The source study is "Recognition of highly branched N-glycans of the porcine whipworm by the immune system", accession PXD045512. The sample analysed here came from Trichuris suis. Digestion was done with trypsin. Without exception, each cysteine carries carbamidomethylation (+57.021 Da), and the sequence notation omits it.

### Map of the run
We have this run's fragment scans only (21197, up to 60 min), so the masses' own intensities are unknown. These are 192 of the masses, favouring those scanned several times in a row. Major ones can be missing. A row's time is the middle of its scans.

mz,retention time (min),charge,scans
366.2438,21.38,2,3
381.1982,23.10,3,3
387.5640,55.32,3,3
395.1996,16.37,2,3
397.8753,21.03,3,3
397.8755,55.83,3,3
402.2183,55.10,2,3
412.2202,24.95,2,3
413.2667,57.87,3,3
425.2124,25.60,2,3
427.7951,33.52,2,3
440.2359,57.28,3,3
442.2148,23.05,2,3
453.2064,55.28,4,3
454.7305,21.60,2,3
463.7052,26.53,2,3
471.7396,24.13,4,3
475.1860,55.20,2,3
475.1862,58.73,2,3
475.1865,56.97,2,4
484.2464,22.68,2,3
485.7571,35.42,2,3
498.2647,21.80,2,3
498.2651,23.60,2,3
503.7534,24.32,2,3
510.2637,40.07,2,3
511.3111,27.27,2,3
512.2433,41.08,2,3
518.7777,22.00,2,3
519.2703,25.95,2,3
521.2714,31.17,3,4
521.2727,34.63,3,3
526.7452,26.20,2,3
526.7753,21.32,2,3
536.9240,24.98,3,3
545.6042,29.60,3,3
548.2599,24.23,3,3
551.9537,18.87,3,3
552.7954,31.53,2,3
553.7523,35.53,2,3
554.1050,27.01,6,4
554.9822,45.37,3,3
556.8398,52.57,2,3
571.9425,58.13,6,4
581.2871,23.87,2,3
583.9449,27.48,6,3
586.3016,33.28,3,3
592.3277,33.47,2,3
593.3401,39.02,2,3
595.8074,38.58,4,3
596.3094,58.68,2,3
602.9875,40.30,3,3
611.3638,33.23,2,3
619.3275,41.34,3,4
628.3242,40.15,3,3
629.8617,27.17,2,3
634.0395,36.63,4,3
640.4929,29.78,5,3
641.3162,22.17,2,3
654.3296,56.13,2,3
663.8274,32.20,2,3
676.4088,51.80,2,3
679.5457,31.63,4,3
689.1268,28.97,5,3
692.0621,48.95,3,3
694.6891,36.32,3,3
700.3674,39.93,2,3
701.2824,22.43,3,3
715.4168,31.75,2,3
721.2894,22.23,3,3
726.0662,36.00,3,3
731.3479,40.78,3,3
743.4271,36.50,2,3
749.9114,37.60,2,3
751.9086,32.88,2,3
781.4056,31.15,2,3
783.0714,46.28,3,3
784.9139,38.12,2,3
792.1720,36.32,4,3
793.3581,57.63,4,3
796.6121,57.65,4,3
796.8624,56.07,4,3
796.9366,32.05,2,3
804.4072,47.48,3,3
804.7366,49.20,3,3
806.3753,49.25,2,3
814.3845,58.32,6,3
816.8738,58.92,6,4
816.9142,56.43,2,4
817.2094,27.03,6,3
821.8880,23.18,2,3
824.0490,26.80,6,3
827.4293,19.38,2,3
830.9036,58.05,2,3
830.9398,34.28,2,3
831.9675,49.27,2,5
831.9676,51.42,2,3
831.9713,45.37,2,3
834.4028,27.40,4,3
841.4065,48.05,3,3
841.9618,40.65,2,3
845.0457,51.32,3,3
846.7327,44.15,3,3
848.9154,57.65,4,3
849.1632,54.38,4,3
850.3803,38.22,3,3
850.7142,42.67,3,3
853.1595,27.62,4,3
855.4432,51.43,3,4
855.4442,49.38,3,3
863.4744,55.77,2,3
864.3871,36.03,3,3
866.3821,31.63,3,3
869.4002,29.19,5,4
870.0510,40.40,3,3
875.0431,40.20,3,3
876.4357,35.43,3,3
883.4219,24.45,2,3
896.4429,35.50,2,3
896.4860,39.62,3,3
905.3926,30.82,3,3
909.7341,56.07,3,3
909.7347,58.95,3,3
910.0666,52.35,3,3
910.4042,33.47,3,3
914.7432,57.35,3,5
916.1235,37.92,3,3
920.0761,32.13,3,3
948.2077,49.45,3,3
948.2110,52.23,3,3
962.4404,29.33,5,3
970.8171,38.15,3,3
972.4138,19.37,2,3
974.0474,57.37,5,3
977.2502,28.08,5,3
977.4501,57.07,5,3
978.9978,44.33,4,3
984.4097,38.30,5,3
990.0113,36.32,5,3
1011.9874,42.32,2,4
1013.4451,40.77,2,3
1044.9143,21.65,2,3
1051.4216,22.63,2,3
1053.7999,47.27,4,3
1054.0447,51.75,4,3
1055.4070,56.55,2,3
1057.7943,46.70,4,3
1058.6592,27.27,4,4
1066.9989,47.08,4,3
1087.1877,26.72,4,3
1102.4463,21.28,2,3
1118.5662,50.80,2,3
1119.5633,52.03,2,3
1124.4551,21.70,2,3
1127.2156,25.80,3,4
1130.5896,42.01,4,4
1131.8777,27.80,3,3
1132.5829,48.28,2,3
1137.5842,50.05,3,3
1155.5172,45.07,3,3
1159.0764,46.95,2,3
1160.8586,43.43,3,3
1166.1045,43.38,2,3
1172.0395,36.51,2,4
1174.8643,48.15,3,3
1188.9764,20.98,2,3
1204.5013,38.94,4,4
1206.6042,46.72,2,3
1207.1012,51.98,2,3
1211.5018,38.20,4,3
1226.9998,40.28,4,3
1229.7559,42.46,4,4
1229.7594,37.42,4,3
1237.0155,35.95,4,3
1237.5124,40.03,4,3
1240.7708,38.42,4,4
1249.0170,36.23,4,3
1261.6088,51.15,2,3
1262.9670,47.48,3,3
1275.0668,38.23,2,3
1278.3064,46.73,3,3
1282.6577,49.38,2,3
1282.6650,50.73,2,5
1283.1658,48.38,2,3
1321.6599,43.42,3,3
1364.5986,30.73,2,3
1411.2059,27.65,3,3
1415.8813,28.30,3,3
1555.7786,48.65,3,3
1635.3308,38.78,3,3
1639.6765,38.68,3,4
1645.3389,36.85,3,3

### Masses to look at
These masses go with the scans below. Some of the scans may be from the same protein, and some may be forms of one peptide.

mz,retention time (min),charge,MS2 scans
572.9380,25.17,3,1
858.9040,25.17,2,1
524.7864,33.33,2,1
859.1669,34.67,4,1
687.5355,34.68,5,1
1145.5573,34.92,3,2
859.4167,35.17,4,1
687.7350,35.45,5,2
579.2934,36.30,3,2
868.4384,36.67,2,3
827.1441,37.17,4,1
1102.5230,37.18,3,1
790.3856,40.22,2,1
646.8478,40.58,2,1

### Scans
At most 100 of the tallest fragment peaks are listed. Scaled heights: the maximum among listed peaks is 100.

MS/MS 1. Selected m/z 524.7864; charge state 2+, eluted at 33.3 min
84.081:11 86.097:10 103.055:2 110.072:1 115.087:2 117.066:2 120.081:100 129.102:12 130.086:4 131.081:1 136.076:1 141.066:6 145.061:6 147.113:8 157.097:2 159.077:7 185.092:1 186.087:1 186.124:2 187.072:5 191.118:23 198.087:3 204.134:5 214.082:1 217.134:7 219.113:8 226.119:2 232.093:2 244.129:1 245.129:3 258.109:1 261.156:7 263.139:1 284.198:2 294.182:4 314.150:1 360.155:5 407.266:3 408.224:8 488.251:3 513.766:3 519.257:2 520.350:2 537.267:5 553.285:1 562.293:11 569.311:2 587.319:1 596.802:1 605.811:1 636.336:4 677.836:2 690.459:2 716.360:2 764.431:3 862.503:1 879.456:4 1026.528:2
Candidate: ADGDGIILFK
Confidence: 90%
Annotation:
147.113  y1+
294.182  y2+
407.266  y3+
520.350  y4+
690.459  y6+
862.503  y8+
187.072  b2+
129.102  y1-H2O+
130.086  y1-NH3+
159.077  a2+
284.198  int GII
84.081  imm(K-NH3)
86.097  imm(L/I)
120.081  imm(F)

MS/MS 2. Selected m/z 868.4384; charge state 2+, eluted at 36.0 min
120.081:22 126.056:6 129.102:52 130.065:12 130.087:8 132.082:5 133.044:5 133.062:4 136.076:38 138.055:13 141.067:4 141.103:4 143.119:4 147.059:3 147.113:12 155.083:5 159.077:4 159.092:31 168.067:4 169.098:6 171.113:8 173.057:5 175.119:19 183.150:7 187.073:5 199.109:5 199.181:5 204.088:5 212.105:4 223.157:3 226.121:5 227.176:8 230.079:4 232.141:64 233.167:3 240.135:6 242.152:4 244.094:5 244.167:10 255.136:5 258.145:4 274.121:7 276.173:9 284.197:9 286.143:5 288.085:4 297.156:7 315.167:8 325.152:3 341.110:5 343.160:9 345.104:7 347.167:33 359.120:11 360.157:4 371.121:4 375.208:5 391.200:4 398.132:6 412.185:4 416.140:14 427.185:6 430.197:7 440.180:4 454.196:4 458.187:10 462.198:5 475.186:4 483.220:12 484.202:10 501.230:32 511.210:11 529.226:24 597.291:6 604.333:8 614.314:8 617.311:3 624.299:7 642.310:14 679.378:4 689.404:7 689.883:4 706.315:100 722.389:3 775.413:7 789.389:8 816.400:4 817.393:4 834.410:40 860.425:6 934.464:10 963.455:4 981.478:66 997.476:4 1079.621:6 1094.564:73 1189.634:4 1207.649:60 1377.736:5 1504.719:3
Relative to scan 1, the neutral mass is about 687.30 Da heavier. Recurring here: scan 1's b2+. Shifted by that mass: scan 1's y1+ to 834.410 (y7+ here), y2+ to 981.478 (y8+ here), y3+ to 1094.564 (y9+ here), y4+ to 1207.649 (y10+ here).
Candidate: ADGDGIILFKPFDDGR
Confidence: 99%
Annotation:
175.119  y1+
232.141  y2+
347.167  y3+
462.198  y4+
706.315  y6+
834.410  y7+
981.478  y8+
1094.564  y9+
1207.649  y10+
604.333  y10++
187.073  b2+
244.094  b3+
359.120  b4+
416.140  b5+
529.226  b6+
642.310  b7+
1504.719  b14+
816.400  y7-H2O+
1189.634  y10-H2O+
341.110  b4-H2O+
398.132  b5-H2O+
511.210  b6-H2O+
624.299  b7-H2O+
159.077  a2+
501.230  a6+
614.314  a7+
143.119  int GI-CO
171.113  int GI
173.057  int DG
199.181  int II-CO
227.176  int II
230.079  int GDG
276.173  int FK
284.197  int GII
288.085  int DGD
343.160  int GDGI
345.104  int DGDG
360.157  int PFD
475.186  int PFDD
120.081  imm(F)

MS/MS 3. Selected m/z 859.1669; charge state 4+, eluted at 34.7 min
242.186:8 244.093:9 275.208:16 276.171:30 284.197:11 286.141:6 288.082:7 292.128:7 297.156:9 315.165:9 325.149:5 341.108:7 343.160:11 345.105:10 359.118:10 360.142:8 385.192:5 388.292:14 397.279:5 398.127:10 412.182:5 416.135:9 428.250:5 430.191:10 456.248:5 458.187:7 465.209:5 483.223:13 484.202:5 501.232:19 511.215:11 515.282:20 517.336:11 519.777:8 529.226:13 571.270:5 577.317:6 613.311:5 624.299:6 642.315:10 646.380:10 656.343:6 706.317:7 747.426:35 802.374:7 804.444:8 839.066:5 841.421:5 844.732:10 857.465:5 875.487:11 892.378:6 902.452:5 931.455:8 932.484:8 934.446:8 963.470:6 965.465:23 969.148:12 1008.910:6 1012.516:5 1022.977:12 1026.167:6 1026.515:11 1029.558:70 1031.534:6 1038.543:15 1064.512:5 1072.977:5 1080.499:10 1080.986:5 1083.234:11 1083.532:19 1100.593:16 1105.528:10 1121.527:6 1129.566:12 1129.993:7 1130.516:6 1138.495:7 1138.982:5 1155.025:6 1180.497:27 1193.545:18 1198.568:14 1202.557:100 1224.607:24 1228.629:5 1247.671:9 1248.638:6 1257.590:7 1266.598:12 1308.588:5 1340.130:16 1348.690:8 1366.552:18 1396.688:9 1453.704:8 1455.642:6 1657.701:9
Relative to scan 2, the neutral mass is about 1697.78 Da heavier. Recurring here: scan 2's b3+, b4+, b5+, b6+ and b7+.
Candidate: ADGDGIILFKPFDDGRETFDGEYQTEELKK
Confidence: 99%
Annotation:
275.208  y2+
388.292  y3+
517.336  y4+
646.380  y5+
747.426  y6+
875.487  y7+
1038.543  y8+
519.777  y8++
1224.607  y10+
965.465  y16++
1022.977  y17++
1080.499  y18++
1202.557  y20++
1266.598  y21++
844.732  y21+++
1340.130  y22++
1396.688  y23++
931.455  y23+++
969.148  y24+++
1121.527  y29+++
244.093  b3+
359.118  b4+
416.135  b5+
529.226  b6+
642.315  b7+
902.452  b9+
1105.528  b20++
1198.568  b22++
857.465  y7-H2O+
1193.545  y20-H2O++
1257.590  y21-H2O++
341.108  b4-H2O+
398.127  b5-H2O+
511.215  b6-H2O+
624.299  b7-H2O+
501.232  a6+
242.186  int LK
276.171  int FK
284.197  int GII
286.141  int DGI
288.082  int DGD
292.128  int YQ
343.160  int GDGI
345.105  int DGDG
360.142  int TEE
397.279  int GIIL

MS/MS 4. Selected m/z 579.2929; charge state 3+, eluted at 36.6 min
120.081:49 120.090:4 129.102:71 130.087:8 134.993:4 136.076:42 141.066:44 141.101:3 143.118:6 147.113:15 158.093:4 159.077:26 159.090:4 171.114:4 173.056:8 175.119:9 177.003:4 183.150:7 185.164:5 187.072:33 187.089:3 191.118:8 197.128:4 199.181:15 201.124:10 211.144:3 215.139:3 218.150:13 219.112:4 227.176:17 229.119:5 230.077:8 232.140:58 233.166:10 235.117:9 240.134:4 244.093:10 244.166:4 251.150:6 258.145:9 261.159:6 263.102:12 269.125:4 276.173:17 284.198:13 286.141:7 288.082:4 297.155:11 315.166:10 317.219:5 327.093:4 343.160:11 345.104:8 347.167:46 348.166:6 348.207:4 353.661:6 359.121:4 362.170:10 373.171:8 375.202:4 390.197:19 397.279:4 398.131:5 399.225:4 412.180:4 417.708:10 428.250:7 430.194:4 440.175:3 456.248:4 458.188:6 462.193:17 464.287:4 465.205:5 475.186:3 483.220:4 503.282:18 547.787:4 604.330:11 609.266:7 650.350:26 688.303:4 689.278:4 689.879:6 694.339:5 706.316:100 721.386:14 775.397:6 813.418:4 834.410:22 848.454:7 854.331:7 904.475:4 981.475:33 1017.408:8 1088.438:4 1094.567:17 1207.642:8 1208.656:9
The same neutral mass as scan 2, at another charge. Shared peaks include scan 2's y3+, y4+, y6+, y7+, y8+, y9+, y10+ and y10++.
Candidate: ADGDGIILFKPFDDGR
Confidence: 99%
Annotation:
175.119  y1+
232.140  y2+
347.167  y3+
462.193  y4+
609.266  y5+
706.316  y6+
353.661  y6++
834.410  y7+
417.708  y7++
981.475  y8+
1094.567  y9+
547.787  y9++
1207.642  y10+
604.330  y10++
775.397  y14++
187.072  b2+
244.093  b3+
359.121  b4+
158.093  y1-NH3+
688.303  y6-H2O+
398.131  b5-H2O+
159.077  a2+
143.118  int GI-CO
171.114  int GI
173.056  int DG
199.181  int II-CO
227.176  int II
230.077  int GDG
233.166  int LF-CO
261.159  int LF
263.102  int FD
284.198  int GII
286.141  int DGI
288.082  int DGD
343.160  int GDGI
345.104  int DGDG
397.279  int GIIL
399.225  int DGII
475.186  int PFDD
120.081  imm(F)
1208.656  y10+ isotope

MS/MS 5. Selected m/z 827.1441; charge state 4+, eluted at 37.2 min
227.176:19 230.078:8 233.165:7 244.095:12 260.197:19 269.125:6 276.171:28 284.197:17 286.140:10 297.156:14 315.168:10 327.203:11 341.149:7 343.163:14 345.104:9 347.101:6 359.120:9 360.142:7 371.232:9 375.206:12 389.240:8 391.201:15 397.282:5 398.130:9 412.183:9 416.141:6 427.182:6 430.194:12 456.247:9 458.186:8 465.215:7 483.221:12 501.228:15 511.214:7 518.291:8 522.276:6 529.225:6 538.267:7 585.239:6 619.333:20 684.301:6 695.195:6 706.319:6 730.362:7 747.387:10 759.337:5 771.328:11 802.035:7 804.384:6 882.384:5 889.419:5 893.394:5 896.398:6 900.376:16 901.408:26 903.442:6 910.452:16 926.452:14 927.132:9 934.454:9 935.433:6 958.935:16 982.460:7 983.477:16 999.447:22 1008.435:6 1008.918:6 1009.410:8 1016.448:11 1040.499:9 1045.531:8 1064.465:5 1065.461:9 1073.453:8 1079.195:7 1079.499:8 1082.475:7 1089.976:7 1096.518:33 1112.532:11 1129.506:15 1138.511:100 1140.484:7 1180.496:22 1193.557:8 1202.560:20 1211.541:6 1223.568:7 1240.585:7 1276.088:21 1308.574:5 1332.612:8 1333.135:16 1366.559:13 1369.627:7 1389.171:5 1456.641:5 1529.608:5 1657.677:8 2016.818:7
Against scan 3, this peptide measures about 128.09 Da lighter. Shared peaks include that scan's b3+, b4+, b5+ and b6+. Shifted by that mass: that scan's y3+ to 260.197 (y2+ here), y4+ to 389.240 (y3+ here), y6+ to 619.333 (y5+ here), y7+ to 747.387 (y6+ here), y8+ to 910.452 (y7+ here).
Candidate: ADGDGIILFKPFDDGRETFDGEYQTEELK
Confidence: 99%
Annotation:
260.197  y2+
389.240  y3+
619.333  y5+
747.387  y6+
910.452  y7+
1096.518  y9+
1211.541  y10+
901.408  y15++
958.935  y16++
1016.448  y17++
1089.976  y18++
1138.511  y19++
759.337  y19+++
1202.560  y20++
802.035  y20+++
1276.088  y21++
1332.612  y22++
1389.171  y23++
926.452  y23+++
1040.499  y27+++
244.095  b3+
359.120  b4+
416.141  b5+
529.225  b6+
371.232  y3-H2O+
730.362  y6-NH3+
1079.499  y9-NH3+
1129.506  y19-H2O++
1193.557  y20-H2O++
398.130  b5-H2O+
511.214  b6-H2O+
501.228  a6+
227.176  int II
230.078  int GDG
276.171  int FK
284.197  int GII
286.140  int DGI
343.163  int GDGI
345.104  int DGDG
360.142  int TEE
397.282  int GIIL

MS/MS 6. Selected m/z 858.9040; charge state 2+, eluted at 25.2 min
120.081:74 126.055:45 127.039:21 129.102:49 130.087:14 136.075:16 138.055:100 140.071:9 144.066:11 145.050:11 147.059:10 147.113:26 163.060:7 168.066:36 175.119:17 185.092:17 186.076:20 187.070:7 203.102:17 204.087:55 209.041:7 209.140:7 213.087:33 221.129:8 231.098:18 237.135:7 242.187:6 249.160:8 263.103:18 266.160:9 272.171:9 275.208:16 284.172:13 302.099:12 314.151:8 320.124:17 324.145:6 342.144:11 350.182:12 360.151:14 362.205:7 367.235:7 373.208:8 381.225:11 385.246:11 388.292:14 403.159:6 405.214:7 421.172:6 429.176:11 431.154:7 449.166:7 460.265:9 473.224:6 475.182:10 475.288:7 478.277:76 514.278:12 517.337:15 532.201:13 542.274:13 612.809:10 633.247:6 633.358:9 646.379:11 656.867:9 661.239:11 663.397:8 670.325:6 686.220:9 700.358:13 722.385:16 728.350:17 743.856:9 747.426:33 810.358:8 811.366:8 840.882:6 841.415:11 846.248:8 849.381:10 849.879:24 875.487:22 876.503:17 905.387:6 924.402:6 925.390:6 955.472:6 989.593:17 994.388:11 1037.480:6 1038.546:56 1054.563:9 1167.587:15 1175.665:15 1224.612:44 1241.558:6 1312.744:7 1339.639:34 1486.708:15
Against scan 3, the neutral mass is about 1716.85 Da lighter. Shared peaks include scan 3's y2+, y3+, y4+, y5+, y6+, y7+, y8+ and y10+.
Candidate: ETFDGEYQTEELKK
Confidence: 99%
Annotation:
147.113  y1+
275.208  y2+
388.292  y3+
517.337  y4+
646.379  y5+
747.426  y6+
875.487  y7+
1038.546  y8+
1167.587  y9+
1224.612  y10+
612.809  y10++
1339.639  y11+
670.325  y11++
1486.708  y12+
743.856  y12++
231.098  b2+
129.102  y1-H2O+
130.087  y1-NH3+
213.087  b2-H2O+
475.182  b4-H2O+
532.201  b5-H2O+
203.102  a2+
302.099  int DGE
320.124  int FDG
403.159  int EYQ-H2O
421.172  int EYQ
449.166  int FDGE
473.224  int TEEL
120.081  imm(F)
136.075  imm(Y)
Likely co-fragmented peptide: YLQHWINVGKPPHK (2+), giving y2+ 284.172, y3+ 381.225, b3+ 405.214, y4+ 478.277, b4+ 542.274, y6+ 663.397, b5+ 728.350, y8+ 876.503, y9+ 989.593, y10+ 1175.665

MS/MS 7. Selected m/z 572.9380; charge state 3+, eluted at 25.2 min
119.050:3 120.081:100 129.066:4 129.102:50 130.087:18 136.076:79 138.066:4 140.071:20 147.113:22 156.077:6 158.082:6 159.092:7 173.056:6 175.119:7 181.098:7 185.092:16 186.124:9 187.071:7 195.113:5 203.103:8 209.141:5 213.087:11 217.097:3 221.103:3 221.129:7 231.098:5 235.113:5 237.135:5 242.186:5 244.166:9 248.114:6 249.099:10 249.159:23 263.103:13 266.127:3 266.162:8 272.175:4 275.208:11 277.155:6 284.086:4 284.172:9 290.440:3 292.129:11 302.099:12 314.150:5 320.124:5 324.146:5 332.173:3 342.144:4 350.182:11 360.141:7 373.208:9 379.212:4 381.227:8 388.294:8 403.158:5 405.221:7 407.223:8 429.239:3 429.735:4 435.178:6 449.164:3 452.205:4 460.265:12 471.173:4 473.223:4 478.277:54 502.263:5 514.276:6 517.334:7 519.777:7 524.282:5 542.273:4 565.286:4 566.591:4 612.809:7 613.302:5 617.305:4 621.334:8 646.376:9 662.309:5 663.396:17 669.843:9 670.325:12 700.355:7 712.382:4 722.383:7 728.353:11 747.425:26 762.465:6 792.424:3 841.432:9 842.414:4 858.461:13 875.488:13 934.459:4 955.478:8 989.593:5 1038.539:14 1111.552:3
The same neutral mass as scan 6, at another charge and at about the same time. The peaks in common include that scan's y3+, y4+, y5+, y6+, y7+, y8+, y10++ and y11++.
Candidate: ETFDGEYQTEELKK
Confidence: 99%
Annotation:
147.113  y1+
275.208  y2+
388.294  y3+
517.334  y4+
646.376  y5+
747.425  y6+
875.488  y7+
1038.539  y8+
519.777  y8++
612.809  y10++
670.325  y11++
231.098  b2+
129.102  y1-H2O+
130.087  y1-NH3+
858.461  y7-NH3+
429.239  y7-H2O++
429.735  y7-NH3++
213.087  b2-H2O+
203.103  a2+
284.086  int DGE-H2O
302.099  int DGE
320.124  int FDG
360.141  int TEE
449.164  int FDGE
473.223  int TEEL
120.081  imm(F)
136.076  imm(Y)
Likely co-fragmented peptide: YLQHWINVGKPPHK (3+), giving b2+ 277.155, y2+ 284.172, y3+ 381.227, y4+ 478.277, b4+ 542.273, y6+ 663.396, b5+ 728.353, y7+ 762.465, b6+ 841.432, b7+ 955.478, y9+ 989.593

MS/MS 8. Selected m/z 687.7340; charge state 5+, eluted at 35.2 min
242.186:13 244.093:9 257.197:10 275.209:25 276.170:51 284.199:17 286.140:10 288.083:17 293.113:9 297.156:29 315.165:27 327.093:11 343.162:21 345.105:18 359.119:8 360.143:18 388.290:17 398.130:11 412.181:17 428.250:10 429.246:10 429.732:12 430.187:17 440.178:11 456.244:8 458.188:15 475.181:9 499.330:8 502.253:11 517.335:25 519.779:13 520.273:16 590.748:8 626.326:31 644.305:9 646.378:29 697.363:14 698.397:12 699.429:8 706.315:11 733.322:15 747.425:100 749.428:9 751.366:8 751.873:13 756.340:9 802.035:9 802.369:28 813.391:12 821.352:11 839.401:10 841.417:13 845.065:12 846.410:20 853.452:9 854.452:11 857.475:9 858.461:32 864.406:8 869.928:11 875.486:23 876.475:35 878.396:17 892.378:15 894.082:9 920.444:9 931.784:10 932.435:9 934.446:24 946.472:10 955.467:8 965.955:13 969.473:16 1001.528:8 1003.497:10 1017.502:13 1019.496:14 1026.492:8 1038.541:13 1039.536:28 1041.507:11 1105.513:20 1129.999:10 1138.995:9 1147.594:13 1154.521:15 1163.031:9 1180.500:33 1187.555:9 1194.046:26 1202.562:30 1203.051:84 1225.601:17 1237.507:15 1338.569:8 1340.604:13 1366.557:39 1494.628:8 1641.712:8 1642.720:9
Candidate: ADGDGIILFKPFDDGRETFDGEYQ(+0.98)TEELKK
Confidence: 50%
Annotation:
275.209  y2+
388.290  y3+
517.335  y4+
646.378  y5+
747.425  y6+
876.475  y7+
1039.536  y8+
520.273  y8++
1225.601  y10+
1340.604  y11+
965.955  y16++
644.305  y16+++
1154.521  y19++
1203.051  y20++
802.369  y20+++
845.065  y21+++
894.082  y22+++
931.784  y23+++
969.473  y24+++
244.093  b3+
359.119  b4+
1105.513  b20++
257.197  y2-H2O+
499.330  y4-H2O+
858.461  y7-H2O+
429.732  y7-H2O++
1194.046  y20-H2O++
398.130  b5-H2O+
284.199  int GII
286.140  int DGI
288.083  int DGD
343.162  int GDGI
345.105  int DGDG
360.143  int Q(+0.98)TE
475.181  int PFDD

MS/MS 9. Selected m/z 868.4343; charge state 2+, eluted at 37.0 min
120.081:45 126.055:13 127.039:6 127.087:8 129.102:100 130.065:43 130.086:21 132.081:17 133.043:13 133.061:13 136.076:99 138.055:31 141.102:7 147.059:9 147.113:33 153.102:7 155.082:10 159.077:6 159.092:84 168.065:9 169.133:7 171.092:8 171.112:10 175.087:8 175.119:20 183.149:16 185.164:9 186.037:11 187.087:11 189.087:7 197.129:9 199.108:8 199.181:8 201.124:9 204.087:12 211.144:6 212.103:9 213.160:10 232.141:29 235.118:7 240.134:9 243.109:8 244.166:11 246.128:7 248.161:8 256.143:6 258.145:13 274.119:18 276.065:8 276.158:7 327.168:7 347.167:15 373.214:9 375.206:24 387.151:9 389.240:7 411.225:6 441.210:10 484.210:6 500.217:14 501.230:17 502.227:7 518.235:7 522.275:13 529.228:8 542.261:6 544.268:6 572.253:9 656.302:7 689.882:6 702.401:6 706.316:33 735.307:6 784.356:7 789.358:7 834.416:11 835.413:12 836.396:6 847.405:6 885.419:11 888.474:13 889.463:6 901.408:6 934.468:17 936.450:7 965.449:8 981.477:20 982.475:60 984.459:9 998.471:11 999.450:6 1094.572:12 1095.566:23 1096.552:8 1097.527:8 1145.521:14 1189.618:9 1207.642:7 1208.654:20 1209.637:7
The same neutral mass as scan 4, in a different charge state and at about the same time. Recurring here: scan 4's y1+, y2+, y3+, y6+, y7+, y8+, y9+ and y10+.
Candidate: ADGDGIILFKPFDDGR
Confidence: 90%
Annotation:
175.119  y1+
232.141  y2+
347.167  y3+
706.316  y6+
834.416  y7+
981.477  y8+
1094.572  y9+
1207.642  y10+
529.228  b6+
1189.618  y10-H2O+
159.077  a2+
501.230  a6+
120.081  imm(F)

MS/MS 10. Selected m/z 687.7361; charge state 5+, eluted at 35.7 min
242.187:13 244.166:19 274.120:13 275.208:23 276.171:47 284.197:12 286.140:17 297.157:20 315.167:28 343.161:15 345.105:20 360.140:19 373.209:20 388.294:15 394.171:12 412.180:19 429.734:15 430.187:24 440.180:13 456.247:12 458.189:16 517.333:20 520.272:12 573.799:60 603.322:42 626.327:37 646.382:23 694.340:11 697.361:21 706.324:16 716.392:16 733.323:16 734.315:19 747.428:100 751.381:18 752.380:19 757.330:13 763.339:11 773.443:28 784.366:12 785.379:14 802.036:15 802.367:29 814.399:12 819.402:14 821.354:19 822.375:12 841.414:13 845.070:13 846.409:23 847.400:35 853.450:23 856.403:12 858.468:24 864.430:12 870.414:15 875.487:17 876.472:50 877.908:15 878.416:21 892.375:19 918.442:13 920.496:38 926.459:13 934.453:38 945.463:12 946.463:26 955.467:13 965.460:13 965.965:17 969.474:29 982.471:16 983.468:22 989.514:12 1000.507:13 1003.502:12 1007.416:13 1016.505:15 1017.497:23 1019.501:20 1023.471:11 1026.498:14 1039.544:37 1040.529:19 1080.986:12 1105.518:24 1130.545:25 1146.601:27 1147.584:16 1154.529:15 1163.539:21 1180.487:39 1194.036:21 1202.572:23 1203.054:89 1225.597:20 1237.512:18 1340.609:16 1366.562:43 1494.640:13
Compared with scan 3, this peptide measures about 1.01 Da heavier. Recurring here: scan 3's b20++, y2+, y3+, y4+, y5+ and y6+. Moved by the same mass, divided by the ion's charge: scan 3's y7+ to 876.472, y8+ to 1039.544, y8++ to 520.272, y10+ to 1225.597, y16++ to 965.965.
Candidate: ADGDGIILFKPFDDGRETFDGEYQ(+0.98)TEELKK
Confidence: 98%
Annotation:
275.208  y2+
388.294  y3+
517.333  y4+
646.382  y5+
747.428  y6+
876.472  y7+
1039.544  y8+
520.272  y8++
1225.597  y10+
1340.609  y11+
965.965  y16++
1023.471  y17++
1080.986  y18++
1154.529  y19++
1203.054  y20++
802.367  y20+++
845.070  y21+++
969.474  y24+++
1105.518  b20++
858.468  y7-H2O+
429.734  y7-H2O++
1194.036  y20-H2O++
965.460  b18-H2O++
284.197  int GII
286.140  int DGI
343.161  int GDGI
345.105  int DGDG
360.140  int Q(+0.98)TE

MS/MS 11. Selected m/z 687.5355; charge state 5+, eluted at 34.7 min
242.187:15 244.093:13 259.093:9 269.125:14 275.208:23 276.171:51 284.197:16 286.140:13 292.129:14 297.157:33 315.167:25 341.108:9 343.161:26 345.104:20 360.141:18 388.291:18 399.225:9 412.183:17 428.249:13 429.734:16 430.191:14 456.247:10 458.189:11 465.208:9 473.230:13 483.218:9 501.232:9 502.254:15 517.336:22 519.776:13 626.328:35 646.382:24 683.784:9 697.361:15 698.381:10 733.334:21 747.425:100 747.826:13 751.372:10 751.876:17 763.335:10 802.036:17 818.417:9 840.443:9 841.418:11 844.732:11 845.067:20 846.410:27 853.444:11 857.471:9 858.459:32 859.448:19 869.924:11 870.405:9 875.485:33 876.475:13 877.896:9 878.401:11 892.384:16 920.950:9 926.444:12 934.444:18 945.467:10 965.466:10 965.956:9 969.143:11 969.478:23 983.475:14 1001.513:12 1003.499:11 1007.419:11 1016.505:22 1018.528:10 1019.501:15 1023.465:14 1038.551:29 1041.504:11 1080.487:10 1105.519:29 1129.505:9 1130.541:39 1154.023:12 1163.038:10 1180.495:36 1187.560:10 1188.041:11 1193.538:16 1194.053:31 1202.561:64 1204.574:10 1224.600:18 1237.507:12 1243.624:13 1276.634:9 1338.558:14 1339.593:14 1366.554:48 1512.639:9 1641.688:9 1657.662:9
Same neutral mass as scan 3, in a different charge state and at about the same time. Recurring here: scan 3's y8+, y8++, y10+, y16++, y18++, y20++, y21+++ and y24+++.
Candidate: ADGDGIILFKPFDDGRETFDGEYQTEELKK
Confidence: 99%
Annotation:
275.208  y2+
388.291  y3+
517.336  y4+
646.382  y5+
747.425  y6+
875.485  y7+
1038.551  y8+
519.776  y8++
1224.600  y10+
965.466  y16++
1080.487  y18++
1154.023  y19++
1202.561  y20++
802.036  y20+++
844.732  y21+++
969.143  y24+++
244.093  b3+
1105.519  b20++
857.471  y7-H2O+
858.459  y7-NH3+
429.734  y7-NH3++
1193.538  y20-H2O++
1194.053  y20-NH3++
341.108  b4-H2O+
965.956  b18-NH3++
284.197  int GII
286.140  int DGI
343.161  int GDGI
345.104  int DGDG
360.141  int TEE
399.225  int DGII
845.067  y21+++ isotope
969.478  y24+++ isotope

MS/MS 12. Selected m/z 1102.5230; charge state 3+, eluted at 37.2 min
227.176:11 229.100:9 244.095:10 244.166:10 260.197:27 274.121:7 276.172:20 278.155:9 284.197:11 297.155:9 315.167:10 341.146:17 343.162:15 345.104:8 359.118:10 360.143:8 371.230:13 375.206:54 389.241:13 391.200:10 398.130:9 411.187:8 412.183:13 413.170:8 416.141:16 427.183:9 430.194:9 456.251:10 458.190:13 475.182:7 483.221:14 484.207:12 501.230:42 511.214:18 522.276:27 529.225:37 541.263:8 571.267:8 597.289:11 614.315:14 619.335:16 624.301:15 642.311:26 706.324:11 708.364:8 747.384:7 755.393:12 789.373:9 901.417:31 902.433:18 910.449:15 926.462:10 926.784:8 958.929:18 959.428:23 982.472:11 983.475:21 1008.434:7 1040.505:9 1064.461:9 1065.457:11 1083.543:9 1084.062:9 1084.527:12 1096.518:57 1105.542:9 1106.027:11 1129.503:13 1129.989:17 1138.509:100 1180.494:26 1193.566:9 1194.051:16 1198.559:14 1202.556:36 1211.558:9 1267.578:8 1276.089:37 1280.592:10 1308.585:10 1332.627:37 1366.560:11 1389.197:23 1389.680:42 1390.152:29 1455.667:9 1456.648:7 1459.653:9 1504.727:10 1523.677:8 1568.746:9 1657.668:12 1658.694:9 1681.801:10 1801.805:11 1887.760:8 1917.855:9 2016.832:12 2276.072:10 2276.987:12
Same neutral mass as scan 5, at another charge and at about the same time. Recurring here: that scan's y10+, y15++, y16++, y19++, y20++, y21++, y22++ and y27+++.
Candidate: ADGDGIILFKPFDDGRETFDGEYQTEELK
Confidence: 99%
Annotation:
260.197  y2+
389.241  y3+
619.335  y5+
747.384  y6+
910.449  y7+
1096.518  y9+
1211.558  y10+
1459.653  y12+
1801.805  y15+
901.417  y15++
958.929  y16++
1138.509  y19++
1202.556  y20++
1276.089  y21++
1332.627  y22++
1040.505  y27+++
244.095  b3+
359.118  b4+
416.141  b5+
529.225  b6+
642.311  b7+
755.393  b8+
1389.680  b13+
1504.727  b14+
1105.542  b20++
1198.559  b22++
1523.677  b27++
371.230  y3-H2O+
1129.503  y19-H2O++
1129.989  y19-NH3++
1193.566  y20-H2O++
1194.051  y20-NH3++
1267.578  y21-NH3++
398.130  b5-H2O+
511.214  b6-H2O+
624.301  b7-H2O+
501.230  a6+
614.315  a7+
227.176  int II
276.172  int FK
284.197  int GII
343.162  int GDGI
345.104  int DGDG
475.182  int PFDD
959.428  y16++ isotope

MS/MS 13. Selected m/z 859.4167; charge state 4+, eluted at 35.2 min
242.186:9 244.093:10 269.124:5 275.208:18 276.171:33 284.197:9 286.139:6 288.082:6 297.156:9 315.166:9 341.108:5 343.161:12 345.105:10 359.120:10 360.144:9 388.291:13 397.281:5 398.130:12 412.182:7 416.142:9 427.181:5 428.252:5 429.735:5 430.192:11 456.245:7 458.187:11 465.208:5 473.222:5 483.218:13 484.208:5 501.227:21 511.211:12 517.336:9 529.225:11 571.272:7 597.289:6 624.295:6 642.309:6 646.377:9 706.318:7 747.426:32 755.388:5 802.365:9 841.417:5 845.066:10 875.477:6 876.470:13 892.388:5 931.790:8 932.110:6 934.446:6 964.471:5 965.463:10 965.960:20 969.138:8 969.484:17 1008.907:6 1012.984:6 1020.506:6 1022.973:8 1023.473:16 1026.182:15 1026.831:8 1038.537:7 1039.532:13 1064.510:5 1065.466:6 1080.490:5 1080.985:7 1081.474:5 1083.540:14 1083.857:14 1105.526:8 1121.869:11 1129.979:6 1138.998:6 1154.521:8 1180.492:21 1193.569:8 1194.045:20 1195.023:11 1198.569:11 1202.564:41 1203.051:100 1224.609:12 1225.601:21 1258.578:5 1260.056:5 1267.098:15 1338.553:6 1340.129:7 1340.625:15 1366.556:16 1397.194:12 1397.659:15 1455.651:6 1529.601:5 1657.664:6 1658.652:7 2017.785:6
The same neutral mass as scan 10, at another charge. The peaks in common include scan 10's y16++, y17++, y18++, y19++, y20++, y20+++, y21+++ and y24+++.
Candidate: ADGDGIILFKPFDDGRETFDGEYQ(+0.98)TEELKK
Confidence: 99%
Annotation:
275.208  y2+
388.291  y3+
517.336  y4+
646.377  y5+
747.426  y6+
876.470  y7+
1039.532  y8+
1225.601  y10+
1340.625  y11+
965.960  y16++
1023.473  y17++
1080.985  y18++
1154.521  y19++
1203.051  y20++
802.365  y20+++
1267.098  y21++
845.066  y21+++
931.790  y23+++
969.484  y24+++
1026.182  y26+++
1064.510  y27+++
1083.540  y28+++
1121.869  y29+++
244.093  b3+
359.120  b4+
416.142  b5+
529.225  b6+
642.309  b7+
755.388  b8+
1105.526  b20++
1198.569  b22++
429.735  y7-H2O++
1194.045  y20-H2O++
1258.578  y21-NH3++
341.108  b4-H2O+
398.130  b5-H2O+
511.211  b6-H2O+
624.295  b7-H2O+
965.463  b18-H2O++
242.186  int LK
276.171  int FK
284.197  int GII
286.139  int DGI
288.082  int DGD
343.161  int GDGI
345.105  int DGDG
360.144  int Q(+0.98)TE
397.281  int GIIL
473.222  int TEEL

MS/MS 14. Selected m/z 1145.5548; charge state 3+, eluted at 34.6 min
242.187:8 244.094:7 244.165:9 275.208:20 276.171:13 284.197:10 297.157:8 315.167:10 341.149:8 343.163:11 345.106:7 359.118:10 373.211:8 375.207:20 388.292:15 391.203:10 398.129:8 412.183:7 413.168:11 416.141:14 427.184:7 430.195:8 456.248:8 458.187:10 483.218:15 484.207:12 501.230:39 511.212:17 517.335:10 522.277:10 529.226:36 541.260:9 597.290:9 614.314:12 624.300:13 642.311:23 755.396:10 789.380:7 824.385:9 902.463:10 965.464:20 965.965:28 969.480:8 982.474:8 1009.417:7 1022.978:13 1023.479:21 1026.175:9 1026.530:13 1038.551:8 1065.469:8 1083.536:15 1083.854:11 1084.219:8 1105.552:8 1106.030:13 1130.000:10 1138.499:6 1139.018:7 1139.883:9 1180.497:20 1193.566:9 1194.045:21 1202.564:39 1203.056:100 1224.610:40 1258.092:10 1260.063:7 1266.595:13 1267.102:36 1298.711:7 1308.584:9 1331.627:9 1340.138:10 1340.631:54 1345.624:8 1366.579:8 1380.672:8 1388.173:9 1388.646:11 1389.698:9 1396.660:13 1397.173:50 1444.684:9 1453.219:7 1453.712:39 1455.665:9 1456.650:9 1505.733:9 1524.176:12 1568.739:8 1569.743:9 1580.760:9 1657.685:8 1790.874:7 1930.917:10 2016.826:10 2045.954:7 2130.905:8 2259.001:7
Same neutral mass and time as scan 13, whose y11+, y16++, y17++, y20++, y21++, y24+++, y26+++ and y28+++ are here too. So this is probably the same peptide, although on its own this scan gives no match.
Candidate: no peptide assigned

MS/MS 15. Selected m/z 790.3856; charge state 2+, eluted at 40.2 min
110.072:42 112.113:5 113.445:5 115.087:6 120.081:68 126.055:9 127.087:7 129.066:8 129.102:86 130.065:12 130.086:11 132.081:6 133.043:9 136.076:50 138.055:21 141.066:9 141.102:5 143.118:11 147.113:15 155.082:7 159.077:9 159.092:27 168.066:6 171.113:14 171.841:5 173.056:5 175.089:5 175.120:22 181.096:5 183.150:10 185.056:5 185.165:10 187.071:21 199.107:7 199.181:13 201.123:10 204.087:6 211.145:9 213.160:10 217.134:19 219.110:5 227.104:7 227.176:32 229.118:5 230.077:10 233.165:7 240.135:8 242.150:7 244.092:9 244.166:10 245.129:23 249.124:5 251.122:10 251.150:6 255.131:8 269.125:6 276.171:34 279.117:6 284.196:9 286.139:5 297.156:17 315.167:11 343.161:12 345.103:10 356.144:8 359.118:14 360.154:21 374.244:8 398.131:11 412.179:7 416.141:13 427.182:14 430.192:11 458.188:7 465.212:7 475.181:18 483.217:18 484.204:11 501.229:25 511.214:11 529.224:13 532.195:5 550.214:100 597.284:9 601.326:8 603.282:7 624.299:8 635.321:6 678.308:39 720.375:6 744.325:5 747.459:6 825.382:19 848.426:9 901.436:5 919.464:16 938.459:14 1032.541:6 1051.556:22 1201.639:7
Compared with scan 9, the neutral mass is about 156.10 Da lighter. The peaks in common include that scan's b6+. Shifted by that mass: scan 9's y6+ to 550.214 (y5+ here), y7+ to 678.308 (y6+ here), y8+ to 825.382 (y7+ here), y9+ to 938.459 (y8+ here).
Candidate: ADGDGIILFKPFDDG
Confidence: 99%
Annotation:
550.214  y5+
678.308  y6+
825.382  y7+
938.459  y8+
187.071  b2+
244.092  b3+
359.118  b4+
416.141  b5+
529.224  b6+
173.056  y2-H2O+
398.131  b5-H2O+
511.214  b6-H2O+
624.299  b7-H2O+
159.077  a2+
501.229  a6+
230.077  int GDG
284.196  int GII
286.139  int DGI
343.161  int GDGI
345.103  int DGDG
360.154  int PFD
374.244  int ILF
475.181  int PFDD
120.081  imm(F)

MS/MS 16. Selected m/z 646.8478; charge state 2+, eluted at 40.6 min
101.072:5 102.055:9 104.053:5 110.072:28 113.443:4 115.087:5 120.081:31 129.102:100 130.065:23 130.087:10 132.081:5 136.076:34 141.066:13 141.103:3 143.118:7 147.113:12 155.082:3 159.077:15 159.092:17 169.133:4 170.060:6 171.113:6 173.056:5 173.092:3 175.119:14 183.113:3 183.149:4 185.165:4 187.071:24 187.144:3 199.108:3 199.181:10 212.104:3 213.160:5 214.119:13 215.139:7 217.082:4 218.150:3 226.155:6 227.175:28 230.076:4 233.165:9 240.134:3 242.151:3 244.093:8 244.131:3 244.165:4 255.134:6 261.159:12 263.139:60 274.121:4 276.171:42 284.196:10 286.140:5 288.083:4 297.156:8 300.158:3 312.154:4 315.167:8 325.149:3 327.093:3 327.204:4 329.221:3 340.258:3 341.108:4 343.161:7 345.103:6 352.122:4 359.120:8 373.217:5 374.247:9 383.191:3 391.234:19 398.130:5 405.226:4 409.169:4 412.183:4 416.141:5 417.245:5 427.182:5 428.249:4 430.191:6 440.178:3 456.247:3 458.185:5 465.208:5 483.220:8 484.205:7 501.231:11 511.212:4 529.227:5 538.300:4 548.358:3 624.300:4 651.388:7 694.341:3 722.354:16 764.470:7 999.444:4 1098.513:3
Compared with scan 1, this peptide measures about 244.12 Da heavier. The peaks in common include that scan's b2+. Shifted by that mass: scan 1's y1+ to 391.234 (y3+ here), y2+ to 538.300 (y4+ here), y3+ to 651.388 (y5+ here), y4+ to 764.470 (y6+ here).
Candidate: ADGDGIILFKPF
Confidence: 99%
Annotation:
263.139  y2+
391.234  y3+
538.300  y4+
651.388  y5+
764.470  y6+
187.071  b2+
244.093  b3+
359.120  b4+
416.141  b5+
529.227  b6+
341.108  b4-H2O+
398.130  b5-H2O+
511.212  b6-H2O+
624.300  b7-H2O+
159.077  a2+
501.231  a6+
230.076  int GDG
284.196  int GII
286.140  int DGI
288.083  int DGD
340.258  int IIL
343.161  int GDGI
345.103  int DGDG
374.247  int ILF
120.081  imm(F)

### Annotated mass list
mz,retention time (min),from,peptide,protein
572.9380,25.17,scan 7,ETFDGEYQTEELKK,Protein disulfide-isomerase (A0A085N2H7)
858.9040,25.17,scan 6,ETFDGEYQTEELKK,Protein disulfide-isomerase (A0A085N2H7)
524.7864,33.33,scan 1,ADGDGIILFK,Protein disulfide-isomerase (A0A085N2H7)
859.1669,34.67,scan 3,ADGDGIILFKPFDDGRETFDGEYQTEELKK,Protein disulfide-isomerase (A0A085N2H7)
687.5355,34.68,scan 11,ADGDGIILFKPFDDGRETFDGEYQTEELKK,Protein disulfide-isomerase (A0A085N2H7)
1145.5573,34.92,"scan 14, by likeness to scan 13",ADGDGIILFKPFDDGRETFDGEYQ(+0.98)TEELKK,Protein disulfide-isomerase (A0A085N2H7)
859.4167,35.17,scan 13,ADGDGIILFKPFDDGRETFDGEYQ(+0.98)TEELKK,Protein disulfide-isomerase (A0A085N2H7)
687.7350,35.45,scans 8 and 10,ADGDGIILFKPFDDGRETFDGEYQ(+0.98)TEELKK,Protein disulfide-isomerase (A0A085N2H7)
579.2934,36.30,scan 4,ADGDGIILFKPFDDGR,Protein disulfide-isomerase (A0A085N2H7)
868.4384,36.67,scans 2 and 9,ADGDGIILFKPFDDGR,Protein disulfide-isomerase (A0A085N2H7)
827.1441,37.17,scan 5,ADGDGIILFKPFDDGRETFDGEYQTEELK,Protein disulfide-isomerase (A0A085N2H7)
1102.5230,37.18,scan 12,ADGDGIILFKPFDDGRETFDGEYQTEELK,Protein disulfide-isomerase (A0A085N2H7)
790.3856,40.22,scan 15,ADGDGIILFKPFDDG,Protein disulfide-isomerase (A0A085N2H7)
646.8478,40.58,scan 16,ADGDGIILFKPF,Protein disulfide-isomerase (A0A085N2H7)

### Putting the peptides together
- Scans 1, 2, 3, 4, 5, 6, 7, 9, 10, 11, 12, 13, 15 and 16: 7 peptides of Protein disulfide-isomerase (M513_06612, A0A085N2H7). These scans cover residues 194-223 of its 490 residues. Scan 8 may belong here too.